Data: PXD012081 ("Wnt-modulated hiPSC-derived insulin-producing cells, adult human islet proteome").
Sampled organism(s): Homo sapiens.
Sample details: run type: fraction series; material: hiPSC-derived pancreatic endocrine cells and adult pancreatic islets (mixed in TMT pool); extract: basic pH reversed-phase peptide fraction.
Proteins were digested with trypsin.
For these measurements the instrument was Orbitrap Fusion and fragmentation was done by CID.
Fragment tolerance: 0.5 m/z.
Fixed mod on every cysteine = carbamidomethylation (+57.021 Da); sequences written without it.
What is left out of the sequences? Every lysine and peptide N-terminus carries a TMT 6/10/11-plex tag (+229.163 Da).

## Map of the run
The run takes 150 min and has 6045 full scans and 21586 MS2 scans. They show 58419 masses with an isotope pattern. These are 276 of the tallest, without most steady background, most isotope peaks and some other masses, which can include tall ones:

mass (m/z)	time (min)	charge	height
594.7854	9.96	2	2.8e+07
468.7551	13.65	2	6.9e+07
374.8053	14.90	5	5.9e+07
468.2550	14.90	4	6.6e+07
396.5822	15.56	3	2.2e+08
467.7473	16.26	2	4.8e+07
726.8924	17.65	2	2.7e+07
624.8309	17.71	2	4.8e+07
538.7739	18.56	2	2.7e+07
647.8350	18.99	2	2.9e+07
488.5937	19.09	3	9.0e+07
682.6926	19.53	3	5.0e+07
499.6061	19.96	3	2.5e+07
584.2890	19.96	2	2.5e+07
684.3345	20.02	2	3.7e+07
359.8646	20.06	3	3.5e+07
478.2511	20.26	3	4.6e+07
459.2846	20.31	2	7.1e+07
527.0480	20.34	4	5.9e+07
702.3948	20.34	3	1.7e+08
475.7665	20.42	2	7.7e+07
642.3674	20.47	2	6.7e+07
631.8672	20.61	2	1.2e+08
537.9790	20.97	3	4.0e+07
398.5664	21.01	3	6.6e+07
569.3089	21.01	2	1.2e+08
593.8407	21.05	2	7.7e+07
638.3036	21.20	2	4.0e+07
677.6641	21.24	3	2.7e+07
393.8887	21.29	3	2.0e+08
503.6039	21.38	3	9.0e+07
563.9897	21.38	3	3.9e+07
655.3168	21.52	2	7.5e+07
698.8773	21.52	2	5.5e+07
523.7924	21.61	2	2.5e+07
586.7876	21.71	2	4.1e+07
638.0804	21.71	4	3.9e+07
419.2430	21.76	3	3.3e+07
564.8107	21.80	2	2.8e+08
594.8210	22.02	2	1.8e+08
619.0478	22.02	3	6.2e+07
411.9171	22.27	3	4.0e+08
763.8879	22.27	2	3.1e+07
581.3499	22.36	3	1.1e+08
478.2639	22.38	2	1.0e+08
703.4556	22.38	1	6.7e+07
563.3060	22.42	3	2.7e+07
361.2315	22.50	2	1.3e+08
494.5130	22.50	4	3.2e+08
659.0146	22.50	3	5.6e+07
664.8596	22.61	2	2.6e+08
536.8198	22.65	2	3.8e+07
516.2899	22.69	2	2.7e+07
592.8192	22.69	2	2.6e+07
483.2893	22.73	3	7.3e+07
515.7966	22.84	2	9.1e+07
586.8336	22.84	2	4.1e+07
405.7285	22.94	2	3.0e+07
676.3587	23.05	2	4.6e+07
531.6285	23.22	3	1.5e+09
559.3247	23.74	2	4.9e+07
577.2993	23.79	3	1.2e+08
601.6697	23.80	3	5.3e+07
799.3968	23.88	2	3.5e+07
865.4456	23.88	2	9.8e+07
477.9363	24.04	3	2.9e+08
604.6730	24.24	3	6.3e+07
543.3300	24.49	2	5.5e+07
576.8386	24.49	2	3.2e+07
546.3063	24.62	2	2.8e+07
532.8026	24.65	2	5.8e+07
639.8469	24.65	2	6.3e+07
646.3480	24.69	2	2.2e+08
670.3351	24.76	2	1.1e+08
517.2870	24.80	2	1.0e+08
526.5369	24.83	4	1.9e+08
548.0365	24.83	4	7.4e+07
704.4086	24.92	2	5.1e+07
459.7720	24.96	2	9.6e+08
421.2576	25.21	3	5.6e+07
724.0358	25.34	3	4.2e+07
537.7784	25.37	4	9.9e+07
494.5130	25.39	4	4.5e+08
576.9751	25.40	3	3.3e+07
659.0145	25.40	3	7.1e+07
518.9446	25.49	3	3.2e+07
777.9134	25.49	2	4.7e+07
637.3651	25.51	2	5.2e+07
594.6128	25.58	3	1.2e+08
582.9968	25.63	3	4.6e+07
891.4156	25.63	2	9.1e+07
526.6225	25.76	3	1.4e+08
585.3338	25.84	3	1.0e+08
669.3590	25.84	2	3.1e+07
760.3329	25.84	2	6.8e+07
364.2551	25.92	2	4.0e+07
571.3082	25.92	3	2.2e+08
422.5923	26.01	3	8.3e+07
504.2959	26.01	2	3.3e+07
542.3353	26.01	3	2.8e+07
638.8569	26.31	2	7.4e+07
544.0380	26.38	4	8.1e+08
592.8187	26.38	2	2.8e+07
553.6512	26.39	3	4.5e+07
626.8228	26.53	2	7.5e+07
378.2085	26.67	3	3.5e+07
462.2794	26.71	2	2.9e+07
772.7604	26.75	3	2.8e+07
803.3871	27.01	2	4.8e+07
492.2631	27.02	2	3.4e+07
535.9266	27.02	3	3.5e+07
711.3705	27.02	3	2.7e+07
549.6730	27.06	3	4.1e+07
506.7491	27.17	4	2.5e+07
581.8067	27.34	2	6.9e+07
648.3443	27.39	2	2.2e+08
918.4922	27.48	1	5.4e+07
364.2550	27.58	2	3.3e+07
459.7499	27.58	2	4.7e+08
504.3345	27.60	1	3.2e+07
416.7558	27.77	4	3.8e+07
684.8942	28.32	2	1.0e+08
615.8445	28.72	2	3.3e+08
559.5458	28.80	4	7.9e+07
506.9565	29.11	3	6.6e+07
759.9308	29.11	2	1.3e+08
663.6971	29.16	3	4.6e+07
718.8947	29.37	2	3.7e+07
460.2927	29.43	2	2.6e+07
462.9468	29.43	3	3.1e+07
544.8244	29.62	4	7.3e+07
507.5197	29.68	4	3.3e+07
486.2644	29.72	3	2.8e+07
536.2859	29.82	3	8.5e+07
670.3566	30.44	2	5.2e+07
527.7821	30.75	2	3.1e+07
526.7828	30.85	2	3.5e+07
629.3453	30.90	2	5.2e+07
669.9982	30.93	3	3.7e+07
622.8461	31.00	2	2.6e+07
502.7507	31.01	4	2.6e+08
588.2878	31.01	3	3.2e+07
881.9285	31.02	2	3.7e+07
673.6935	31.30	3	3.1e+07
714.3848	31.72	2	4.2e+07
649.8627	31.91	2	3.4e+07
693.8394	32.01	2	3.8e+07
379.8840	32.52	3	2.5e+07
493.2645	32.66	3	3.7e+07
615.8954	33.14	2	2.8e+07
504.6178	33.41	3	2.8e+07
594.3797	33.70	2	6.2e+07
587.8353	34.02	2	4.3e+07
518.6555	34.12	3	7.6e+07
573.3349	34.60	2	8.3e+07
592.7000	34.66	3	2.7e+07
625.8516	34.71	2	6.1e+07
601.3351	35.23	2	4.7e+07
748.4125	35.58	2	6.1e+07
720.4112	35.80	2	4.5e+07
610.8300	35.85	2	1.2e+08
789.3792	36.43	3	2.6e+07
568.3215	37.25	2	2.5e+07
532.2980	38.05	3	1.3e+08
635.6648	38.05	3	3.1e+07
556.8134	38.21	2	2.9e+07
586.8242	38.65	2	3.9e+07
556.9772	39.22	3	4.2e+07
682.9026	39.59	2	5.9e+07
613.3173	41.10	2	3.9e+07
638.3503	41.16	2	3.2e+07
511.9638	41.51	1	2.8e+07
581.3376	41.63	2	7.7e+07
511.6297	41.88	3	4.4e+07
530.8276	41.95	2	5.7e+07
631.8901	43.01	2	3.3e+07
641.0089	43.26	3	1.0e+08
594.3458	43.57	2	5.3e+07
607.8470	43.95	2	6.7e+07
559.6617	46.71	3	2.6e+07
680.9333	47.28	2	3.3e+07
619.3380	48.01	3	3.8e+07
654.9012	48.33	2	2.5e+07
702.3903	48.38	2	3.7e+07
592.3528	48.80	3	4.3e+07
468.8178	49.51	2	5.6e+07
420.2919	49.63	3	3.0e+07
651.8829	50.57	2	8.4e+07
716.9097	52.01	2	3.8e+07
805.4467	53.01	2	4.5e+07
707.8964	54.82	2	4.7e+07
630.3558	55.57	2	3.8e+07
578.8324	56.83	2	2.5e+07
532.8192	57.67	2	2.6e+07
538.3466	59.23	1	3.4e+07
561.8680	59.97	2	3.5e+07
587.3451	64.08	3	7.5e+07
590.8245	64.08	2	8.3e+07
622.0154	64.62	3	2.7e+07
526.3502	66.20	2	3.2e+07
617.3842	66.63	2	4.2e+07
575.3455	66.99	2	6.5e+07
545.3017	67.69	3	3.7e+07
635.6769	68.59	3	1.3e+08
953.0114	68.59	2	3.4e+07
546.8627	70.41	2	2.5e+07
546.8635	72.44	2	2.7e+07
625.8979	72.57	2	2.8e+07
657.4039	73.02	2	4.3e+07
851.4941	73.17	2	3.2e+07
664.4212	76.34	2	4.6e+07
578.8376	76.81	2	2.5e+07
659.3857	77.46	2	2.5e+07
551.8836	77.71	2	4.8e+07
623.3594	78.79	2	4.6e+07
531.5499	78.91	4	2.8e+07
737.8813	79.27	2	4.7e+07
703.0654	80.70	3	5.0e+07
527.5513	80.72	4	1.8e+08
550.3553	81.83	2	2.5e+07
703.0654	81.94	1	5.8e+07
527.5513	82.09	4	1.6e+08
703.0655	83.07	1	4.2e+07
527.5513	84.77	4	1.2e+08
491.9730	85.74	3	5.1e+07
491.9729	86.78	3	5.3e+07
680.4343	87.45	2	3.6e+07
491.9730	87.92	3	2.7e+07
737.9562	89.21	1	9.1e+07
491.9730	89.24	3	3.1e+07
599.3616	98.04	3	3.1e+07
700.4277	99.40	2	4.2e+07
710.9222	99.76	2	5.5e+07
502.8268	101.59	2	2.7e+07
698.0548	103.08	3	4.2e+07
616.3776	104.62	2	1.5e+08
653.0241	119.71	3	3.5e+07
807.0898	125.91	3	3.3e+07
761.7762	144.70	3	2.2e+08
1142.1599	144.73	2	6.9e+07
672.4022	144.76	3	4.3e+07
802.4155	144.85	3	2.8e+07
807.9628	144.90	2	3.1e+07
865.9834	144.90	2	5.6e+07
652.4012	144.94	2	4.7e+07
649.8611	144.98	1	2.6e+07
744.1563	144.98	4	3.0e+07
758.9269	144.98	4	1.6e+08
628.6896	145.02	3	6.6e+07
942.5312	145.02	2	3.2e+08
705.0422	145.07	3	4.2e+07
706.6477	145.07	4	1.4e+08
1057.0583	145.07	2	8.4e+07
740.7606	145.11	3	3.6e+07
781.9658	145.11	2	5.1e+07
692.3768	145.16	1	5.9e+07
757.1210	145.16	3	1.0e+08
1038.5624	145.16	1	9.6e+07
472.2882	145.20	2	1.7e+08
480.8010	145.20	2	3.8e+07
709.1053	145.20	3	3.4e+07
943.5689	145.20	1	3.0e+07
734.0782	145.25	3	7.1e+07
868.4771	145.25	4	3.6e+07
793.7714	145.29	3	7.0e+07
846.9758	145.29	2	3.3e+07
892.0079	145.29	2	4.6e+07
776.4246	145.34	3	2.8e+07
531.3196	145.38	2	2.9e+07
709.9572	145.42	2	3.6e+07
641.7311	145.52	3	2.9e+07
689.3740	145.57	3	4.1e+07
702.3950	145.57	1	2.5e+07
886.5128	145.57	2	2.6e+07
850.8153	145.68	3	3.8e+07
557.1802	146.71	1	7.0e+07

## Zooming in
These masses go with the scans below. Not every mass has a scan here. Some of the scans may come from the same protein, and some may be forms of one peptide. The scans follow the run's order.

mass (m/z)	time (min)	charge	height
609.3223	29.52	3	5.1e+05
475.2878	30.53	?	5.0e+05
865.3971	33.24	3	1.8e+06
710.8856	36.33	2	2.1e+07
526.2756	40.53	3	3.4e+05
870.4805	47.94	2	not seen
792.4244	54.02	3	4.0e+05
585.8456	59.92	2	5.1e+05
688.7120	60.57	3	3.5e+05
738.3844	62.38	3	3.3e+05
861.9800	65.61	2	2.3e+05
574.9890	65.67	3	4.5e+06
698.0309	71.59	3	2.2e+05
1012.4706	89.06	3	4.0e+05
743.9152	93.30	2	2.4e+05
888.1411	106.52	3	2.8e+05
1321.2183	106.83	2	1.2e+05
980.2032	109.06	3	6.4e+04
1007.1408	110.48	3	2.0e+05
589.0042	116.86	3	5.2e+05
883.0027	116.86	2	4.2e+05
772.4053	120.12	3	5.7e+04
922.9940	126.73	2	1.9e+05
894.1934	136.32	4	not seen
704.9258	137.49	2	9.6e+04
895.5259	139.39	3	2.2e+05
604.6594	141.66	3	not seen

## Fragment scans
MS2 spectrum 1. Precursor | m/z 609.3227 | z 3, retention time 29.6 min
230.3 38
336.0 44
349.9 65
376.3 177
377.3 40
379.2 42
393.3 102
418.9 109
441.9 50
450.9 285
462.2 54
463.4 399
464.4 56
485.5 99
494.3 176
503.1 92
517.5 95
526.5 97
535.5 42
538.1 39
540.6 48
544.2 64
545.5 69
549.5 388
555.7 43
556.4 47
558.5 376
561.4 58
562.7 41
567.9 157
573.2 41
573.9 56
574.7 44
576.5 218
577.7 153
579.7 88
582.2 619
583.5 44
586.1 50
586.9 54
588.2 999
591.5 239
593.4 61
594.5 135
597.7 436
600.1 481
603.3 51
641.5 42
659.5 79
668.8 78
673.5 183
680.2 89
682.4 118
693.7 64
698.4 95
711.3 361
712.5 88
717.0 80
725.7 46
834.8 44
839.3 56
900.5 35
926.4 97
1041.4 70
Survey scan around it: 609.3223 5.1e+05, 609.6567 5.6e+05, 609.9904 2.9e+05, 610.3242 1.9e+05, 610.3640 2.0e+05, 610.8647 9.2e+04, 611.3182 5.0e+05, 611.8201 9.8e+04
Best candidate: IAM[Oxidation]HSDSQTFSK (high, 99%)
From: Calpain-7 (CAPN7, Q9Y6W3)
Explained peaks: 349.9 = b4 2+, 376.3 = y1, 377.3 = y1 isotope, 393.3 = b5 2+, 450.9 = b6 2+, 463.4 = y2, 464.4 = y2 isotope, 485.5 = b7-H2O 2+, 494.3 = b7 2+, 549.5 = b8-H2O 2+, 558.5 = b8 2+, 561.4 = b3, 593.4 = y3-NH3, 673.5 = b10-H2O 2+, 680.2 = b4-H2O, 682.4 = b10 2+, 698.4 = b4, 711.3 = y4, 712.5 = y4 isotope, 717.0 = b11-H2O 2+, 900.5 = b6, 926.4 = y6, 1041.4 = y7

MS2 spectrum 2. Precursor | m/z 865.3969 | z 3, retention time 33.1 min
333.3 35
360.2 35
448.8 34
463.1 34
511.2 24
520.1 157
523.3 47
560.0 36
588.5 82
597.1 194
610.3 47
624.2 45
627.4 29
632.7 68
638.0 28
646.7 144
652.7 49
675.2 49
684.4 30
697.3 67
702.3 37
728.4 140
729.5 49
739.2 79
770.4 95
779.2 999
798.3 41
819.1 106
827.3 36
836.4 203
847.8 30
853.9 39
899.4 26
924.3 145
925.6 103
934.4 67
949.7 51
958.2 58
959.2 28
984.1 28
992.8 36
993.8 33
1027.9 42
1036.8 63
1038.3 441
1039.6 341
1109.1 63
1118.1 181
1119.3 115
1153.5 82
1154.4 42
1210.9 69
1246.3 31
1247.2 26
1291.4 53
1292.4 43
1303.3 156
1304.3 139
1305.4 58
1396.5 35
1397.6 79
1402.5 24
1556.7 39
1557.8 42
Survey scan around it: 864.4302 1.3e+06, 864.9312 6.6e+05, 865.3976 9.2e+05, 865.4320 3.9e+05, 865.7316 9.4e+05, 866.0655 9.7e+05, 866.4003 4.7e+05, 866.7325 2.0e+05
Best candidate: HEMTPVNPGVGQCCTSSYANR (high, 99%)
From: Alpha-fetoprotein (AFP, P02771)
Explained peaks: 360.2 = y3, 520.1 = b7 2+, 597.1 = b9 2+, 610.3 = y5, 646.7 = b10 2+, 697.3 = y6, 728.4 = b4, 729.5 = b4 isotope, 779.2 = y14 2+, 798.3 = y7, 819.1 = b13 2+, 836.4 = y15 2+, 924.3 = b6, 925.6 = y17-NH3 2+, 958.2 = y8, 959.2 = y8 isotope, 992.8 = b16 2+, 1038.3 = b7, 1118.1 = y9 or b18 2+, 1153.5 = b19 2+, 1246.3 = y10, 1247.2 = y10 isotope, 1291.4 = b10, 1292.4 = b10 isotope, 1303.3 = y11, 1304.3 = y11 isotope, 1402.5 = y12

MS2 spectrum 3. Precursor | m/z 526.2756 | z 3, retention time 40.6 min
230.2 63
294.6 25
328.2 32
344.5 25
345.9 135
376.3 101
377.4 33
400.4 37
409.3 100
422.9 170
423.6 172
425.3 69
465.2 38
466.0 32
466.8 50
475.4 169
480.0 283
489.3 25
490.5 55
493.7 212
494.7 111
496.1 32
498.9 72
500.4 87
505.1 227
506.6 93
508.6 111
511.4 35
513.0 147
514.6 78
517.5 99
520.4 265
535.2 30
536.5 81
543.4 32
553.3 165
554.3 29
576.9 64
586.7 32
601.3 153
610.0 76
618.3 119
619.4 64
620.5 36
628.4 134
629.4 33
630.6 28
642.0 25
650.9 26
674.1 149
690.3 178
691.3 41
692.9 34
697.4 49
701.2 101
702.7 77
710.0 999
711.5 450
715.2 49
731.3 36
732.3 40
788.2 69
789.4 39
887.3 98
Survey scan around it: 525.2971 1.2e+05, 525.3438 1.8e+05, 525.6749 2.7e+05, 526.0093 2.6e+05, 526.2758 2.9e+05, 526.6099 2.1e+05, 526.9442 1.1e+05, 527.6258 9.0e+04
Best candidate: GILDCVHQSYR (high, 99%)
From: Mitochondrial basic amino acids transporter (SLC25A29, Q8N8R3)
Explained peaks: 345.9 = y5 2+, 400.4 = b2, 425.3 = y3, 475.4 = y7 2+, 513.0 = b7 2+, 520.4 = precursor-H2O 3+, 535.2 = y4-H2O, 553.3 = y4, 554.3 = y4 isotope, 576.9 = b8 2+, 628.4 = b4, 629.4 = b4 isotope, 690.3 = y5, 691.3 = y5 isotope, 788.2 = b5, 887.3 = b6

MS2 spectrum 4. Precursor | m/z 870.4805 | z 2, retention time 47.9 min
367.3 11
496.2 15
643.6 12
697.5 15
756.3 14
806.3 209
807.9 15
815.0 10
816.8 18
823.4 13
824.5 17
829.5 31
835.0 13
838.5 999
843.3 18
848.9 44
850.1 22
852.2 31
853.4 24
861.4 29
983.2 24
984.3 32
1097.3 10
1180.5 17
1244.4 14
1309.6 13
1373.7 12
Best candidate: HEM[Oxidation]LPASLIQAQR at M+1 (medium, 70%)
From: 6-phosphogluconate dehydrogenase, decarboxylating (PGD, P52209), if the peptide is right
Explained peaks: no ion series assigned

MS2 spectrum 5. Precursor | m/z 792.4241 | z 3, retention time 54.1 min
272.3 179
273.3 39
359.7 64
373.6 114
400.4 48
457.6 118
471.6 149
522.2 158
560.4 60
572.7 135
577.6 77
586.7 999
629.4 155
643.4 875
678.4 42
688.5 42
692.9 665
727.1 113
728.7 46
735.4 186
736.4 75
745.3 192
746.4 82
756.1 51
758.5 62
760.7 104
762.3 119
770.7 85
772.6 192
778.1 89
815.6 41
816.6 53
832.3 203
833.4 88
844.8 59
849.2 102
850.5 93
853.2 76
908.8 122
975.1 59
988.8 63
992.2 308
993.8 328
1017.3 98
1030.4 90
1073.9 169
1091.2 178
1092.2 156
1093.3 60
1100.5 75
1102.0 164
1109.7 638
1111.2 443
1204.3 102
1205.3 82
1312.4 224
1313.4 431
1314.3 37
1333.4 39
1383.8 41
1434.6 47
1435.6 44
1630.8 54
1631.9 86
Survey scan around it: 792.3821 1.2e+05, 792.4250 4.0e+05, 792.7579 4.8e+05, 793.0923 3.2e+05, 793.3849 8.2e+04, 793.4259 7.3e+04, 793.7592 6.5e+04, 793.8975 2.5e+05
Best candidate: SAKPVTELVCSGQCGPAR (high, 99%)
From: Sclerostin (SOST, Q9BQB4)
Explained peaks: 373.6 = b3 2+ or y7 2+, 471.6 = b5 2+, 522.2 = b6 2+, 560.4 = y5, 586.7 = b7 2+, 643.4 = b8 2+, 692.9 = b9 2+, 745.3 = b3 or y7, 772.6 = b10 2+, 832.3 = y8, 833.4 = y8 isotope, 908.8 = b13 2+, 992.2 = y9, 1017.3 = b15 2+, 1030.4 = y17 2+, 1091.2 = y10, 1092.2 = y10 isotope, 1204.3 = y11, 1205.3 = y11 isotope, 1333.4 = y12, 1383.8 = b9, 1434.6 = y13, 1435.6 = y13 isotope

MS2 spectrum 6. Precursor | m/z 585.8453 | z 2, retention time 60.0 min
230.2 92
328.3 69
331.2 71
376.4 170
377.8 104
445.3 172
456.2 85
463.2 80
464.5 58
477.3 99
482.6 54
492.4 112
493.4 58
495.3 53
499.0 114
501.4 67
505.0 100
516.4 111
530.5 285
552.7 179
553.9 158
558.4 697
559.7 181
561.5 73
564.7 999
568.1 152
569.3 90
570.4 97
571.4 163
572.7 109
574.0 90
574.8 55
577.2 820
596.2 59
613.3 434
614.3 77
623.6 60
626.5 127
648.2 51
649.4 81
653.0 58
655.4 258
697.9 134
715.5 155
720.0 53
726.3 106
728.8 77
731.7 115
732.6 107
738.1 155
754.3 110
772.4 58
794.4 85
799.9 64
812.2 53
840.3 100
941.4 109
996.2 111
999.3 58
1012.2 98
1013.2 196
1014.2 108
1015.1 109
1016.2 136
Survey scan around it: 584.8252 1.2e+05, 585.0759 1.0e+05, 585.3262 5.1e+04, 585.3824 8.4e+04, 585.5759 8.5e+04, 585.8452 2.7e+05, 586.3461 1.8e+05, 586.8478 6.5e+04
Best candidate: TNLPPPFR (high, 98%)
From: UPF0538 protein C2orf76 (C2orf76, Q3KRA6)
Explained peaks: 331.2 = b1, 445.3 = b2, 516.4 = y4, 530.5 = a3, 558.4 = b3, 577.2 = precursor-H2O 2+, 596.2 = y5-NH3, 613.3 = y5, 614.3 = y5 isotope, 655.4 = b4, 726.3 = y6, 840.3 = y7

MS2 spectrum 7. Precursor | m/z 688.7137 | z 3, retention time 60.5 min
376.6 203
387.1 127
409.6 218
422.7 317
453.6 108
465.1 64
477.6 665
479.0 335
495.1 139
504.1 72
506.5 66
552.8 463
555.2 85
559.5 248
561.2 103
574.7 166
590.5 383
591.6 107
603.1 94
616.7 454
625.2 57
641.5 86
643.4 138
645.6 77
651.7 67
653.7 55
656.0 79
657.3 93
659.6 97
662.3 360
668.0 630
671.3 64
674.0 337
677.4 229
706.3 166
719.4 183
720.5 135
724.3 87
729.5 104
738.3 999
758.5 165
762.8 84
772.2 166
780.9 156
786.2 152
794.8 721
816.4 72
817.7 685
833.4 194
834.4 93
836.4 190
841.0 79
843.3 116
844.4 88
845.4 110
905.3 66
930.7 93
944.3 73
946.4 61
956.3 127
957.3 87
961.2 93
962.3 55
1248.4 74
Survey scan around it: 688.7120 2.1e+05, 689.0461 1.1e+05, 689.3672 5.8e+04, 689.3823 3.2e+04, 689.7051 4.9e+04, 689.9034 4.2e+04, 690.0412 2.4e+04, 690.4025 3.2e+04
Best candidate: YLHEALM[Oxidation]QNEITK (high, 99%)
From: Sacsin (SACS, Q9NZJ4)
Explained peaks: 422.7 = b5 2+, 477.6 = y2, 479.0 = b6 2+, 506.5 = b2, 552.8 = b7 2+, 555.2 = y7 2+, 590.5 = y3, 591.6 = y3 isotope, 616.7 = b8 2+, 643.4 = b3, 719.4 = y4, 738.3 = b10 2+, 794.8 = b11 2+, 816.4 = y5-NH3, 833.4 = y5, 834.4 = y5 isotope, 843.3 = b5

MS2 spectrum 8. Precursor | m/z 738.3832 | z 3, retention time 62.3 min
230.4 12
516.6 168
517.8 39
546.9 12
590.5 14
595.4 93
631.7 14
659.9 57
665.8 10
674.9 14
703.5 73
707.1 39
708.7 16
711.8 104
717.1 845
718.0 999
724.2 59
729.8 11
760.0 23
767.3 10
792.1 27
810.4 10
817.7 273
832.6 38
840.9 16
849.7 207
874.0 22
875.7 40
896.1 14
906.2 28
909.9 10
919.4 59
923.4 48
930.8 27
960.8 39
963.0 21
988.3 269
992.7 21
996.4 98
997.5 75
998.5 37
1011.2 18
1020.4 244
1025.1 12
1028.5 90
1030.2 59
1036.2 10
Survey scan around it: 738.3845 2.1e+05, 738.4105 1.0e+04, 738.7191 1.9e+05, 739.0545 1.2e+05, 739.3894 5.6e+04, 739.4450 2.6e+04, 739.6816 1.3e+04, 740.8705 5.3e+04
Best candidate: M[Oxidation]SSSEEESKIDLLDR (high, 99%)
From: Tyrosine--tRNA ligase, cytoplasmic (YARS1, P54577)
Explained peaks: 724.2 = y10 2+, 792.1 = b10 2+, 849.7 = b11 2+, 875.7 = y13 2+, 906.2 = b12 2+, 1020.4 = b14 2+

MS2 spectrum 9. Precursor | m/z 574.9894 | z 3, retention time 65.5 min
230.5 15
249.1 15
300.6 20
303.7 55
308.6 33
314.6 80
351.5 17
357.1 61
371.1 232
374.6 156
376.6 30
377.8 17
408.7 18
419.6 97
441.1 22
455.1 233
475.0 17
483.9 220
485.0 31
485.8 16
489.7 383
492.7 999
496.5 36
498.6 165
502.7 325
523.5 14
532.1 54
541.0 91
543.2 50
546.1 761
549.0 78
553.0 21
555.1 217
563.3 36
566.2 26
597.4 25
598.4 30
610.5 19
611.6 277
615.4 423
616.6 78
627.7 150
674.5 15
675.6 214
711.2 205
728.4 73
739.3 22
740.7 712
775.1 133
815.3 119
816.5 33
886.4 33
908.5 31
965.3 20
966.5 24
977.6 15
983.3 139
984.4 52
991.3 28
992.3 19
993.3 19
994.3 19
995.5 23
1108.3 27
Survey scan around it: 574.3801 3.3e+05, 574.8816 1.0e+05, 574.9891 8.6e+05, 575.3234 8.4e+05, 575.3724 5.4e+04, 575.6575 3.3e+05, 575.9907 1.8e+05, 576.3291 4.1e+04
Best candidate: HEMLPASLIQAQR (high, 99%)
From: 6-phosphogluconate dehydrogenase, decarboxylating (PGD, P52209)
Explained peaks: 314.6 = b3 2+, 371.1 = b4 2+, 374.6 = y3, 419.6 = b5 2+, 455.1 = b6 2+, 489.7 = b7-H2O 2+, 492.7 = y9 2+, 496.5 = b2, 498.6 = b7 2+, 502.7 = y4, 546.1 = b8-H2O 2+, 549.0 = y10 2+, 555.1 = b8 2+, 597.4 = y5-H2O, 598.4 = y5-NH3, 611.6 = b9 2+, 615.4 = y5, 616.6 = y5 isotope, 627.7 = b3, 675.6 = b10 2+, 711.2 = b11 2+, 728.4 = y6, 740.7 = b4, 775.1 = b12 2+, 908.5 = b6

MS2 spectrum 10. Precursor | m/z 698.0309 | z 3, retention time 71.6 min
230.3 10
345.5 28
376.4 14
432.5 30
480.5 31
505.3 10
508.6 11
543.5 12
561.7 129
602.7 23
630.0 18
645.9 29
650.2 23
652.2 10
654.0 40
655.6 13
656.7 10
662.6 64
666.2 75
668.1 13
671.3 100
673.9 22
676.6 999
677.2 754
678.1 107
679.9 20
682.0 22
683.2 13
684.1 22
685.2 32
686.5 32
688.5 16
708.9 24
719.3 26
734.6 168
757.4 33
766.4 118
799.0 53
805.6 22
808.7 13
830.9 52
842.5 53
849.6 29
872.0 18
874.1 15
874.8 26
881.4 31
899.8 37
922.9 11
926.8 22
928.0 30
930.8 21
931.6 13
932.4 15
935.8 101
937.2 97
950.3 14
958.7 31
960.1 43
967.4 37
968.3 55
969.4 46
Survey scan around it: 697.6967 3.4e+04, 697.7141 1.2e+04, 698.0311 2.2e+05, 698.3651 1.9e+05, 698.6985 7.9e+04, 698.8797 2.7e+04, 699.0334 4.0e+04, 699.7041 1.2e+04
Best candidate: DYM[Oxidation]FSGLKDETVGR (high, 99%)
From: Protein XRP2 (RP2, O75695)
Explained peaks: 645.9 = y10 2+, 676.6 = y6, 708.9 = b8 2+, 719.3 = y11 2+, 766.4 = b9 2+, 830.9 = b10 2+

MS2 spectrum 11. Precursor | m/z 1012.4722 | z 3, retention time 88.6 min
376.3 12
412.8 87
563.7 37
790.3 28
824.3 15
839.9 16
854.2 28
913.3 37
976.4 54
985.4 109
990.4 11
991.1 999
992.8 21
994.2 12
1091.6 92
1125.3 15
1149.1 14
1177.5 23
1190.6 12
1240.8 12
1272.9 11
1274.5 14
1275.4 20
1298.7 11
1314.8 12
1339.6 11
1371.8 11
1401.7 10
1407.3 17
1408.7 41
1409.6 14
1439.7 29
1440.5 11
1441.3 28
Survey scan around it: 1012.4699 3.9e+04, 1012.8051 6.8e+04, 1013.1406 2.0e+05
Best candidate: NFTM[Oxidation]DTESSVYNFEGEDYREK (fairly high, 90%)
From: SWI/SNF-related matrix-associated actin-dependent regulator of chromatin subfamily A member 5 (SMARCA5, O60264)
Explained peaks: 412.8 = y4 2+, 563.7 = y7 2+, 854.2 = b5, 976.4 = y14 2+, 1091.6 = y16 2+

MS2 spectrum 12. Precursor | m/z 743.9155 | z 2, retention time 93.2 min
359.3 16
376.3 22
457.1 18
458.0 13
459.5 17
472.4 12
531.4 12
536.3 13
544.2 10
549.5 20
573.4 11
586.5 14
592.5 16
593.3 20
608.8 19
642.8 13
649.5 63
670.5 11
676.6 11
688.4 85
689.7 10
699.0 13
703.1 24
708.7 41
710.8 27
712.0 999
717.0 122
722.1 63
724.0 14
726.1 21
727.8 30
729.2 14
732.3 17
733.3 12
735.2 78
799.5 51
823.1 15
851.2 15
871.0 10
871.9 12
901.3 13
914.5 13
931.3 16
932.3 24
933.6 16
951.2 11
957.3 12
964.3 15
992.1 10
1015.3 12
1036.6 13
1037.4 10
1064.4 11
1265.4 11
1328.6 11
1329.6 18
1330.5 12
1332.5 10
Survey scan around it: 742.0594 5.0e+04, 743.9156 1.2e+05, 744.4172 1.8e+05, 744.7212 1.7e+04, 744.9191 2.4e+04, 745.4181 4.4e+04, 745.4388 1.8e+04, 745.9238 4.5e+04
Best candidate: ELTDYLM[Oxidation]K (fairly high, 90%)
From: POTE ankyrin domain family member I (POTEI, P0CG38) (or a close relative)
Explained peaks: 376.3 = y1, 688.4 = b4, 735.2 = precursor-H2O 2+, 799.5 = y4

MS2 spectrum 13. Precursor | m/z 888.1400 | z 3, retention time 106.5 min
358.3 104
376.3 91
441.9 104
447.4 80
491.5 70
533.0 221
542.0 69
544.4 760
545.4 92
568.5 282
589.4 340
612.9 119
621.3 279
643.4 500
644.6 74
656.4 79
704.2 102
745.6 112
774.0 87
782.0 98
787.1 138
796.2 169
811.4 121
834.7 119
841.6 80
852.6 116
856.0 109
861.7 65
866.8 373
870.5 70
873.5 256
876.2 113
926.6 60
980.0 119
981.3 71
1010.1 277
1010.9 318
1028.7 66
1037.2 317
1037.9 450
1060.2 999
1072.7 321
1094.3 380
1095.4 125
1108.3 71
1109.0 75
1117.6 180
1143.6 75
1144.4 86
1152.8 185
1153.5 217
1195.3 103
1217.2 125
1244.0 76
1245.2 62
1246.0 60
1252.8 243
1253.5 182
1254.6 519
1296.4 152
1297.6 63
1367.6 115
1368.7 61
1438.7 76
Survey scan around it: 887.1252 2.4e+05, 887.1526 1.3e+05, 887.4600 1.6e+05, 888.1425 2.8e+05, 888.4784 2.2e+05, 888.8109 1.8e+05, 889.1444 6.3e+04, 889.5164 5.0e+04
Best candidate: QADVPAAVTAAAATTPAAEDAAAK + a sodium ion in place of a proton (+21.982 Da) (site open) (fairly high, 90%)
From: Neuromodulin (GAP43, P17677)
Explained peaks: 358.3 = b1 or y1-H2O, 376.3 = y1, 441.9 = b7 2+, 447.4 = y2, 544.4 = b3, 545.4 = b3 isotope, 589.4 = y4, 612.9 = b11 2+, 643.4 = b4, 644.6 = b4 isotope, 704.2 = y5, 782.0 = y15-H2O 2+, 811.4 = b6, 841.6 = y16 2+, 980.0 = b19 2+, 981.3 = b8, 1010.9 = y20 2+, 1028.7 = b20-H2O 2+, 1037.9 = b20 2+, 1060.2 = y21 2+, 1072.7 = b21 2+, 1094.3 = y9, 1095.4 = y9 isotope, 1117.6 = y22 2+, 1144.4 = b23 2+ or y23-H2O 2+, 1153.5 = b10, 1195.3 = y10, 1296.4 = y11, 1297.6 = y11 isotope, 1367.6 = y12, 1368.7 = y12 isotope, 1438.7 = y13

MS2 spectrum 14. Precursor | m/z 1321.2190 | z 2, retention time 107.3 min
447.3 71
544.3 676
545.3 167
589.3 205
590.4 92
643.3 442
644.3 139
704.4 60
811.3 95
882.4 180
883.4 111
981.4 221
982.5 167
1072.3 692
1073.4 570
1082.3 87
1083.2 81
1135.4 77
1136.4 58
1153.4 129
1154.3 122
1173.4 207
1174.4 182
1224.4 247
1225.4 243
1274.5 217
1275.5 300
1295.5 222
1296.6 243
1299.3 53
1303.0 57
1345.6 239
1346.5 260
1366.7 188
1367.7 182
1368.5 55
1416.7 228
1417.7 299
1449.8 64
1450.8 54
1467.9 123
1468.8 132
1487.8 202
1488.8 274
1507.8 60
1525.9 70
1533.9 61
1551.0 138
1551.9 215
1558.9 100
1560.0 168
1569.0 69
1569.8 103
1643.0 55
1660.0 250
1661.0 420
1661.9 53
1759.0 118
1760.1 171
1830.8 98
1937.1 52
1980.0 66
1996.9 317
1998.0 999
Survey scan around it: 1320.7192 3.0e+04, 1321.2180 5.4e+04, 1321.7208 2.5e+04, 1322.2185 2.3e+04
Best candidate: QADVPAAVTAAAATTPAAEDAAAK at M+1 (high, 99%)
From: Neuromodulin (GAP43, P17677)
Explained peaks: 447.3 = y2, 544.3 = b3, 545.3 = b3 isotope, 589.3 = y4, 590.4 = y4 isotope, 643.3 = b4, 644.3 = b4 isotope, 704.4 = y5, 811.3 = b6, 882.4 = b7, 883.4 = b7 isotope, 981.4 = b8, 982.5 = b8 isotope, 1072.3 = y9, 1073.4 = y9 isotope, 1082.3 = b9, 1135.4 = b10-H2O, 1136.4 = b10-H2O isotope, 1153.4 = b10, 1173.4 = y10, 1174.4 = y10 isotope, 1224.4 = b11, 1274.5 = y11, 1295.5 = b12, 1345.6 = y12, 1366.7 = b13, 1367.7 = b13 isotope, 1416.7 = y13, 1449.8 = b14-H2O, 1467.9 = b14, 1468.8 = b14 isotope, 1487.8 = y14, 1551.0 = b15-H2O, 1558.9 = y15, 1569.0 = b15, 1643.0 = y16-NH3, 1660.0 = y16, 1759.0 = y17, 1937.1 = b19, 1980.0 = y20-H2O, 1998.0 = y20

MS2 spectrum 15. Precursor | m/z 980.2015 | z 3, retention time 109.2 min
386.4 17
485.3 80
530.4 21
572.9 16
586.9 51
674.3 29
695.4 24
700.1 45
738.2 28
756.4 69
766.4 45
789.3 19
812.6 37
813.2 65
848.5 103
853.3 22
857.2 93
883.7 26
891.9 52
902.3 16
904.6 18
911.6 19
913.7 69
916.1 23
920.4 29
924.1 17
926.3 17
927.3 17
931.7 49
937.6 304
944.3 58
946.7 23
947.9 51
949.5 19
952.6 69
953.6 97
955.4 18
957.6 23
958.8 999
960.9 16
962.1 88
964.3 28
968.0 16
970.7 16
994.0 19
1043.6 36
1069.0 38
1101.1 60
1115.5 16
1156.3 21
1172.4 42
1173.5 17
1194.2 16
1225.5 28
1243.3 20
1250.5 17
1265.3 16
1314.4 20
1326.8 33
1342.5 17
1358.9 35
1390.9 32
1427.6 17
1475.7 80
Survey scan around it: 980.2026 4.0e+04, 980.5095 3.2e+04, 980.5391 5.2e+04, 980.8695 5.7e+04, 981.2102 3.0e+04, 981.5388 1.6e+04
Best candidate: GQTEGKIPELLASGM[Oxidation]VDNM[Oxidation]TK (high, 99%)
From: Leukocyte elastase inhibitor (SERPINB1, P30740)
Explained peaks: 530.4 = b6 2+, 586.9 = b7 2+, 674.3 = a5, 700.1 = b9 2+, 738.2 = y4, 756.4 = b10 2+, 813.2 = b11 2+, 848.5 = b12 2+, 853.3 = y5, 920.4 = b14 2+, 931.7 = y15-H2O 2+, 952.6 = y6, 1043.6 = b16 2+, 1101.1 = b17 2+, 1225.5 = y9-H2O, 1326.8 = y20 2+

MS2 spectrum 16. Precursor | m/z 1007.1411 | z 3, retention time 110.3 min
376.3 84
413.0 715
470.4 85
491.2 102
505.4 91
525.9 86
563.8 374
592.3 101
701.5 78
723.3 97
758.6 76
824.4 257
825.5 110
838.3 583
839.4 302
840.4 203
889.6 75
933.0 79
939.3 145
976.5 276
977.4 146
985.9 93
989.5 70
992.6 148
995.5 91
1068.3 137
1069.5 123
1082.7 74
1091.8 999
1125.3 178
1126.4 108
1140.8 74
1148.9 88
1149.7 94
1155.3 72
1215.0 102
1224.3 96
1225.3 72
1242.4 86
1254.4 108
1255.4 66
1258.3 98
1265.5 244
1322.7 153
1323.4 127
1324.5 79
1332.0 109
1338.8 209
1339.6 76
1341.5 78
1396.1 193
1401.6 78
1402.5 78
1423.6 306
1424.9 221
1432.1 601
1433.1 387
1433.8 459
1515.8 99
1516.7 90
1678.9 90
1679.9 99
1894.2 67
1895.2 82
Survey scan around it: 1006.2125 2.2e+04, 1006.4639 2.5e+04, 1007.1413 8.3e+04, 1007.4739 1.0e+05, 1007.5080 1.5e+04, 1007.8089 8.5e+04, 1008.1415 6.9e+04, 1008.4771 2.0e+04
Relative to scan 11, the neutral mass is about 15.99 Da lighter. The peaks in common include scan 11's y4 2+, y7 2+ and y16 2+. Shifted by that mass: scan 11's b5 to 838.3.
Best candidate: NFTMDTESSVYNFEGEDYREK (high, 99%)
From: SWI/SNF-related matrix-associated actin-dependent regulator of chromatin subfamily A member 5 (SMARCA5, O60264)
Explained peaks: 376.3 = y1, 413.0 = y4 2+, 470.4 = y5 2+ or b6 2+, 491.2 = b2, 505.4 = y2, 563.8 = y7 2+, 592.3 = b3, 701.5 = y9 2+, 723.3 = b4, 758.6 = y10 2+, 824.4 = y4, 825.5 = y4 isotope, 838.3 = b5, 839.4 = b5 isotope, 889.6 = y12 2+, 933.0 = y13 2+, 939.3 = y5 or b6, 976.5 = y14 2+ or b15 2+, 1068.3 = b7 or y6, 1091.8 = y16 2+, 1125.3 = y7, 1126.4 = y7 isotope, 1148.9 = y17 2+, 1155.3 = b8, 1215.0 = y18 2+, 1224.3 = b9-H2O, 1242.4 = b9, 1254.4 = y8, 1255.4 = y8 isotope, 1258.3 = b19 2+, 1265.5 = y19 2+, 1322.7 = b20 2+, 1323.4 = b10-H2O, 1338.8 = y20 2+, 1341.5 = b10, 1401.6 = y9, 1402.5 = y9 isotope, 1515.8 = y10, 1516.7 = y10 isotope, 1678.9 = y11, 1679.9 = y11 isotope

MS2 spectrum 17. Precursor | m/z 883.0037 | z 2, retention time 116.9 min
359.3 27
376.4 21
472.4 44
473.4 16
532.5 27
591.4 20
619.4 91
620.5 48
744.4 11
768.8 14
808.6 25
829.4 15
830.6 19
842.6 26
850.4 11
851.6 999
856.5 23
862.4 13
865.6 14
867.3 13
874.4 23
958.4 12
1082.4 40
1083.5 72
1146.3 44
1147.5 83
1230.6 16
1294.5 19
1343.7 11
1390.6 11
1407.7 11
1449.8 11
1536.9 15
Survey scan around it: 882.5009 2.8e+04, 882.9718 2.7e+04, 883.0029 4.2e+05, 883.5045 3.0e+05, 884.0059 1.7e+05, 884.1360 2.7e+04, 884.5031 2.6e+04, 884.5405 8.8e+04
Best candidate: ELFPIQM[Oxidation]EGVK (fairly high, 90%)
From: Mitochondrial import receptor subunit TOM40 homolog (TOMM40, O96008)
Explained peaks: 376.4 = y1, 472.4 = b2, 473.4 = b2 isotope, 532.5 = y3, 591.4 = a3, 619.4 = b3, 620.5 = b3 isotope, 808.6 = y5

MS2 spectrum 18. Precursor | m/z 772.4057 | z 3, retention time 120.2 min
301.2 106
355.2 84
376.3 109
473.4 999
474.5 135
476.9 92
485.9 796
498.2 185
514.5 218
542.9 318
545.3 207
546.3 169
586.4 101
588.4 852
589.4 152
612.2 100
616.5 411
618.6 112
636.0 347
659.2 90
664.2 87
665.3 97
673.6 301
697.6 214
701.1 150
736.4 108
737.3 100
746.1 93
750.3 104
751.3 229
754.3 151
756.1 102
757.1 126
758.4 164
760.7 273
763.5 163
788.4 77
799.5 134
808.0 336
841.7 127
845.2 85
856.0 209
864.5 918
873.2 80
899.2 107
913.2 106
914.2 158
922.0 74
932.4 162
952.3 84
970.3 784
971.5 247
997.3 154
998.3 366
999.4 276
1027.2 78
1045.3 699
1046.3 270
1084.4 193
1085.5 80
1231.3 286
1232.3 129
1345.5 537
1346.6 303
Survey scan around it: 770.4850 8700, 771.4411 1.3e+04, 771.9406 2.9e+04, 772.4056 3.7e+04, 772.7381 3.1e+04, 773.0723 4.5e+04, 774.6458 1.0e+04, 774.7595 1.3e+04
Best candidate: AVGESDGSIWNPDGIDPK (high, 99%)
From: Glutamate dehydrogenase 2, mitochondrial (GLUD2, P49448) (or a close relative)
Explained peaks: 301.2 = b1, 376.3 = y1, 473.4 = y2, 474.5 = y2 isotope, 485.9 = y7 2+, 542.9 = y8 2+, 588.4 = y3, 589.4 = y3 isotope, 616.5 = b10 2+, 636.0 = y9 2+, 664.2 = b11-H2O 2+, 673.6 = b11 2+, 701.1 = y4, 758.4 = y5, 788.4 = b6, 808.0 = b14 2+, 845.2 = b7, 864.5 = b15 2+, 873.2 = y6, 922.0 = b16 2+, 932.4 = b8, 952.3 = y7-H2O, 970.3 = y7, 971.5 = y7 isotope, 1027.2 = b9-H2O, 1045.3 = b9, 1046.3 = b9 isotope, 1084.4 = y8, 1085.5 = y8 isotope, 1231.3 = b10, 1232.3 = b10 isotope, 1345.5 = b11, 1346.6 = b11 isotope

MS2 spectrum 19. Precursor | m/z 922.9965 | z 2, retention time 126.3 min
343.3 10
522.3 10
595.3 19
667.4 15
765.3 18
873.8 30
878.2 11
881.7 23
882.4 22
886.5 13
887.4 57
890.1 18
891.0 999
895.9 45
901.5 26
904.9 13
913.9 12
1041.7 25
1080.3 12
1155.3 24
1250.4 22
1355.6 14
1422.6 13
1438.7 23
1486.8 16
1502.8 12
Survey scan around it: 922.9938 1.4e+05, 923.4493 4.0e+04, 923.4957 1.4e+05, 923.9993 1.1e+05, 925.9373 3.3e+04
Best candidate: LM[Oxidation]SINYLGSVYPSR (fairly high, 90%)
From: 3-ketodihydrosphingosine reductase (KDSR, Q06136)
Explained peaks: 1041.7 = y9, 1155.3 = y10, 1250.4 = y11-H2O

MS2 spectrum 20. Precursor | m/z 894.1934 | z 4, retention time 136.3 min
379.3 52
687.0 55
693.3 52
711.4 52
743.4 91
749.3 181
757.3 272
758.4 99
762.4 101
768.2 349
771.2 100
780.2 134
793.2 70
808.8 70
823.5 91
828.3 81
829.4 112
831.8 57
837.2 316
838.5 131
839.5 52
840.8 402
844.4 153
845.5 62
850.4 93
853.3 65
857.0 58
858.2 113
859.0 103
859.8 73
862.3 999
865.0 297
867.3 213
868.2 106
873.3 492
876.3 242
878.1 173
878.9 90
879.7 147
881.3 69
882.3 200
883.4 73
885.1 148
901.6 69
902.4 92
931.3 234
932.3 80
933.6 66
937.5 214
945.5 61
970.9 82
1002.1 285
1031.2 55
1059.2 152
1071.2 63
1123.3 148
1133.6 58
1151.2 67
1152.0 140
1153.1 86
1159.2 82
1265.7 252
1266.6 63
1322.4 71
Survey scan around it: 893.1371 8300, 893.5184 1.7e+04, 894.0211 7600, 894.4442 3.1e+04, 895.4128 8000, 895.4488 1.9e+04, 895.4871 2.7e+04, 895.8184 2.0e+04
Best candidate: WEIIAEDETKEAENQGLDISSPGM[Oxidation]SGHR (high, 99%)
From: Transcription initiation factor TFIID subunit 7 (TAF7, Q15545)
Explained peaks: 379.3 = y7 2+, 743.4 = a4, 757.3 = y7, 758.4 = y7 isotope, 771.2 = b4, 837.2 = b10 2+, 844.4 = y8, 845.5 = y8 isotope, 931.3 = y9, 932.3 = y9 isotope, 937.5 = b12 2+, 1002.1 = b13 2+, 1059.2 = b14 2+, 1123.3 = b15 2+, 1152.0 = b16 2+, 1265.7 = b18 2+, 1322.4 = b19 2+

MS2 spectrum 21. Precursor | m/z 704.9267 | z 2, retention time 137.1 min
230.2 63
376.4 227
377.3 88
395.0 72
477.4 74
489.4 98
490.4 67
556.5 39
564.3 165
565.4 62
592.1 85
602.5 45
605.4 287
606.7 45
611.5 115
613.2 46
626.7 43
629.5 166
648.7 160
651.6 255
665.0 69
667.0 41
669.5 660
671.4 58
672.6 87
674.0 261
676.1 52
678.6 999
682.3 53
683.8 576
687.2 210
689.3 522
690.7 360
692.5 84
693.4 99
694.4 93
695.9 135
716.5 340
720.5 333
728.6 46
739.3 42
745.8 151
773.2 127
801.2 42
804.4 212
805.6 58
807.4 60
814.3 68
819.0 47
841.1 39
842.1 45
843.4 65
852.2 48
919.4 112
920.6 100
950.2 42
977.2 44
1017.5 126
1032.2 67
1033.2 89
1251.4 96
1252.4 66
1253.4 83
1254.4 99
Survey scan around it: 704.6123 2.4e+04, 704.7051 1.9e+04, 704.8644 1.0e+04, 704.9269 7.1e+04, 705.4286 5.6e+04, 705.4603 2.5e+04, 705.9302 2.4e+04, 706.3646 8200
Best candidate: FLDDSILK (high, 99%)
From: Sacsin (SACS, Q9NZJ4)
Explained peaks: 376.4 = y1, 489.4 = y2, 602.5 = y3, 605.4 = b3, 671.4 = y4-H2O, 689.3 = y4, 692.5 = a4, 695.9 = precursor-H2O 2+, 720.5 = b4, 804.4 = y5, 807.4 = b5, 919.4 = y6

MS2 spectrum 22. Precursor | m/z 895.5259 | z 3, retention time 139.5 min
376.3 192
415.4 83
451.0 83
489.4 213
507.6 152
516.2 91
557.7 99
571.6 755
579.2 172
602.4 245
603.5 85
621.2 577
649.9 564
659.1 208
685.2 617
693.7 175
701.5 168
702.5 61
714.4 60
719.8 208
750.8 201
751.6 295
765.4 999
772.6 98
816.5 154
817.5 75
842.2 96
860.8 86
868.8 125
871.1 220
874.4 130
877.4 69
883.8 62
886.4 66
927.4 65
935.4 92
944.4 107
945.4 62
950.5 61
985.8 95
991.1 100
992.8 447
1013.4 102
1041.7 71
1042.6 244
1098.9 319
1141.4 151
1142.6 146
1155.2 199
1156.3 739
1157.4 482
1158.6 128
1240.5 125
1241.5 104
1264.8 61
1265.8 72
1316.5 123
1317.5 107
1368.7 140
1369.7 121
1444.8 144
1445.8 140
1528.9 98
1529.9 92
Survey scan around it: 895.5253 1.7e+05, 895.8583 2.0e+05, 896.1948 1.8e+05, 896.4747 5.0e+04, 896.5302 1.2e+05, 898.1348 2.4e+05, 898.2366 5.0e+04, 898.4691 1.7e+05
Best candidate: KIEALQVGACPDQDVLLK (high, 99%)
From: Sacsin (SACS, Q9NZJ4)
Explained peaks: 376.3 = y1, 415.4 = b3 2+, 451.0 = b4 2+, 489.4 = y2, 507.6 = b5 2+, 571.6 = b6 2+, 602.4 = y3, 603.5 = y3 isotope, 621.2 = b7 2+, 659.1 = y9 2+, 685.2 = b9 2+, 701.5 = y4, 702.5 = y4 isotope, 765.4 = b10 2+, 772.6 = y12 2+, 816.5 = y5, 817.5 = y5 isotope, 871.1 = b12 2+, 935.4 = b13 2+, 944.4 = y6, 945.4 = y6 isotope, 992.8 = b14 2+, 1041.7 = y7-H2O, 1098.9 = b16 2+, 1155.2 = b17 2+, 1156.3 = y8, 1157.4 = y8 isotope, 1316.5 = y9, 1317.5 = y9 isotope, 1368.7 = b9, 1369.7 = b9 isotope, 1444.8 = y11, 1445.8 = y11 isotope, 1528.9 = b10, 1529.9 = b10 isotope

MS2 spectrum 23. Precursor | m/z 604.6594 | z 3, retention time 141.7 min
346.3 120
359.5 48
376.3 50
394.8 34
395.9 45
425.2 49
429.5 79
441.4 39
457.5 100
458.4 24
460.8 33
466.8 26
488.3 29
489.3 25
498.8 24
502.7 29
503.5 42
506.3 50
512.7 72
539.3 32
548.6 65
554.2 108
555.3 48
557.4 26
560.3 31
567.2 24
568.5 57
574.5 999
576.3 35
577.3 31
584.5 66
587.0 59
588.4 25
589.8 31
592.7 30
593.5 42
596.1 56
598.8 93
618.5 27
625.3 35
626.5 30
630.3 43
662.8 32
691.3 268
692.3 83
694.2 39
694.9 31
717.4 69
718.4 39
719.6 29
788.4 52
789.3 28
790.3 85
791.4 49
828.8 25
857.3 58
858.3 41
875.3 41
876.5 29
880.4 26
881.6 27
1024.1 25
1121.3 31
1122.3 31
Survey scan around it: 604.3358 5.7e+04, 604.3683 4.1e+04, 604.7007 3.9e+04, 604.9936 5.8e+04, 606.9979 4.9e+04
Best candidate: NIFLASFVHEYSR (high, 99%)
From: Alpha-fetoprotein (AFP, P02771)
Explained peaks: 346.3 = y5 2+, 425.2 = y3, 457.5 = b2, 458.4 = b2 isotope, 512.7 = y8 2+, 554.2 = y4, 555.3 = y4 isotope, 576.3 = a3, 598.8 = precursor-H2O 3+, 691.3 = y5, 692.3 = y5 isotope, 717.4 = b4, 718.4 = b4 isotope, 788.4 = b5, 789.3 = b5 isotope, 790.3 = y6, 791.4 = y6 isotope

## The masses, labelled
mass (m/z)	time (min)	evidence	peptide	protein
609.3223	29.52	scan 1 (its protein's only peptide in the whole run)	IAM[Oxidation]HSDSQTFSK	CAPN7 (rests on one peptide)
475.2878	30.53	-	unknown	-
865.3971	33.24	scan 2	HEMTPVNPGVGQCCTSSYANR	AFP
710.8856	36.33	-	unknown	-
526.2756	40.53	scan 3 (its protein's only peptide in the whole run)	GILDCVHQSYR	SLC25A29 (rests on one peptide)
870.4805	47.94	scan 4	HEM[Oxidation]LPASLIQAQR at M+1 (uncertain)	PGD, if the peptide is right
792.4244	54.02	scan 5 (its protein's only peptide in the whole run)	SAKPVTELVCSGQCGPAR	SOST (rests on one peptide)
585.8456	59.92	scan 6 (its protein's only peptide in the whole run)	TNLPPPFR	C2orf76 (rests on one peptide)
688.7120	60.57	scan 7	YLHEALM[Oxidation]QNEITK	SACS
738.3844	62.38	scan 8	M[Oxidation]SSSEEESKIDLLDR	YARS1
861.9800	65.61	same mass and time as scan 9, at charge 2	HEMLPASLIQAQR	PGD
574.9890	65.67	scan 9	HEMLPASLIQAQR	PGD
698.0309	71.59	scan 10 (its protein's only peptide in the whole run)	DYM[Oxidation]FSGLKDETVGR	RP2 (rests on one peptide)
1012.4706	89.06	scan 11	NFTM[Oxidation]DTESSVYNFEGEDYREK	SMARCA5
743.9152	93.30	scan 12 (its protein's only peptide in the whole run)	ELTDYLM[Oxidation]K	POTEI (or a close relative) (rests on one peptide)
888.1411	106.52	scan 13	QADVPAAVTAAAATTPAAEDAAAK, carrying a sodium ion in place of a proton (+21.982 Da) at an undetermined site	GAP43
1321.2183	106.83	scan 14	QADVPAAVTAAAATTPAAEDAAAK at M+1	GAP43
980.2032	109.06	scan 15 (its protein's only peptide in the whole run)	GQTEGKIPELLASGM[Oxidation]VDNM[Oxidation]TK	SERPINB1 (rests on one peptide)
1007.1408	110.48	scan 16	NFTMDTESSVYNFEGEDYREK	SMARCA5
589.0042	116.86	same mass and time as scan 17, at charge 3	ELFPIQM[Oxidation]EGVK	TOMM40
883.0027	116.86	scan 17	ELFPIQM[Oxidation]EGVK	TOMM40
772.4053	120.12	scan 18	AVGESDGSIWNPDGIDPK	GLUD2 (or a close relative)
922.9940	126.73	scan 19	LM[Oxidation]SINYLGSVYPSR	KDSR
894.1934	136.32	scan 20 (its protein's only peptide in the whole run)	WEIIAEDETKEAENQGLDISSPGM[Oxidation]SGHR	TAF7 (rests on one peptide)
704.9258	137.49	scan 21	FLDDSILK	SACS
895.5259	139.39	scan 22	KIEALQVGACPDQDVLLK	SACS
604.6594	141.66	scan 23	NIFLASFVHEYSR	AFP

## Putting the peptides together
- Scans 2 and 23: 2 peptides of Alpha-fetoprotein (AFP, P02771). These scans cover residues 348-360 and 488-508 of its 609 residues.
- Scans 7, 21 and 22: 3 peptides of Sacsin (SACS, Q9NZJ4). These scans cover residues 1109-1126, 1993-2000 and 2322-2334 of its 4579 residues.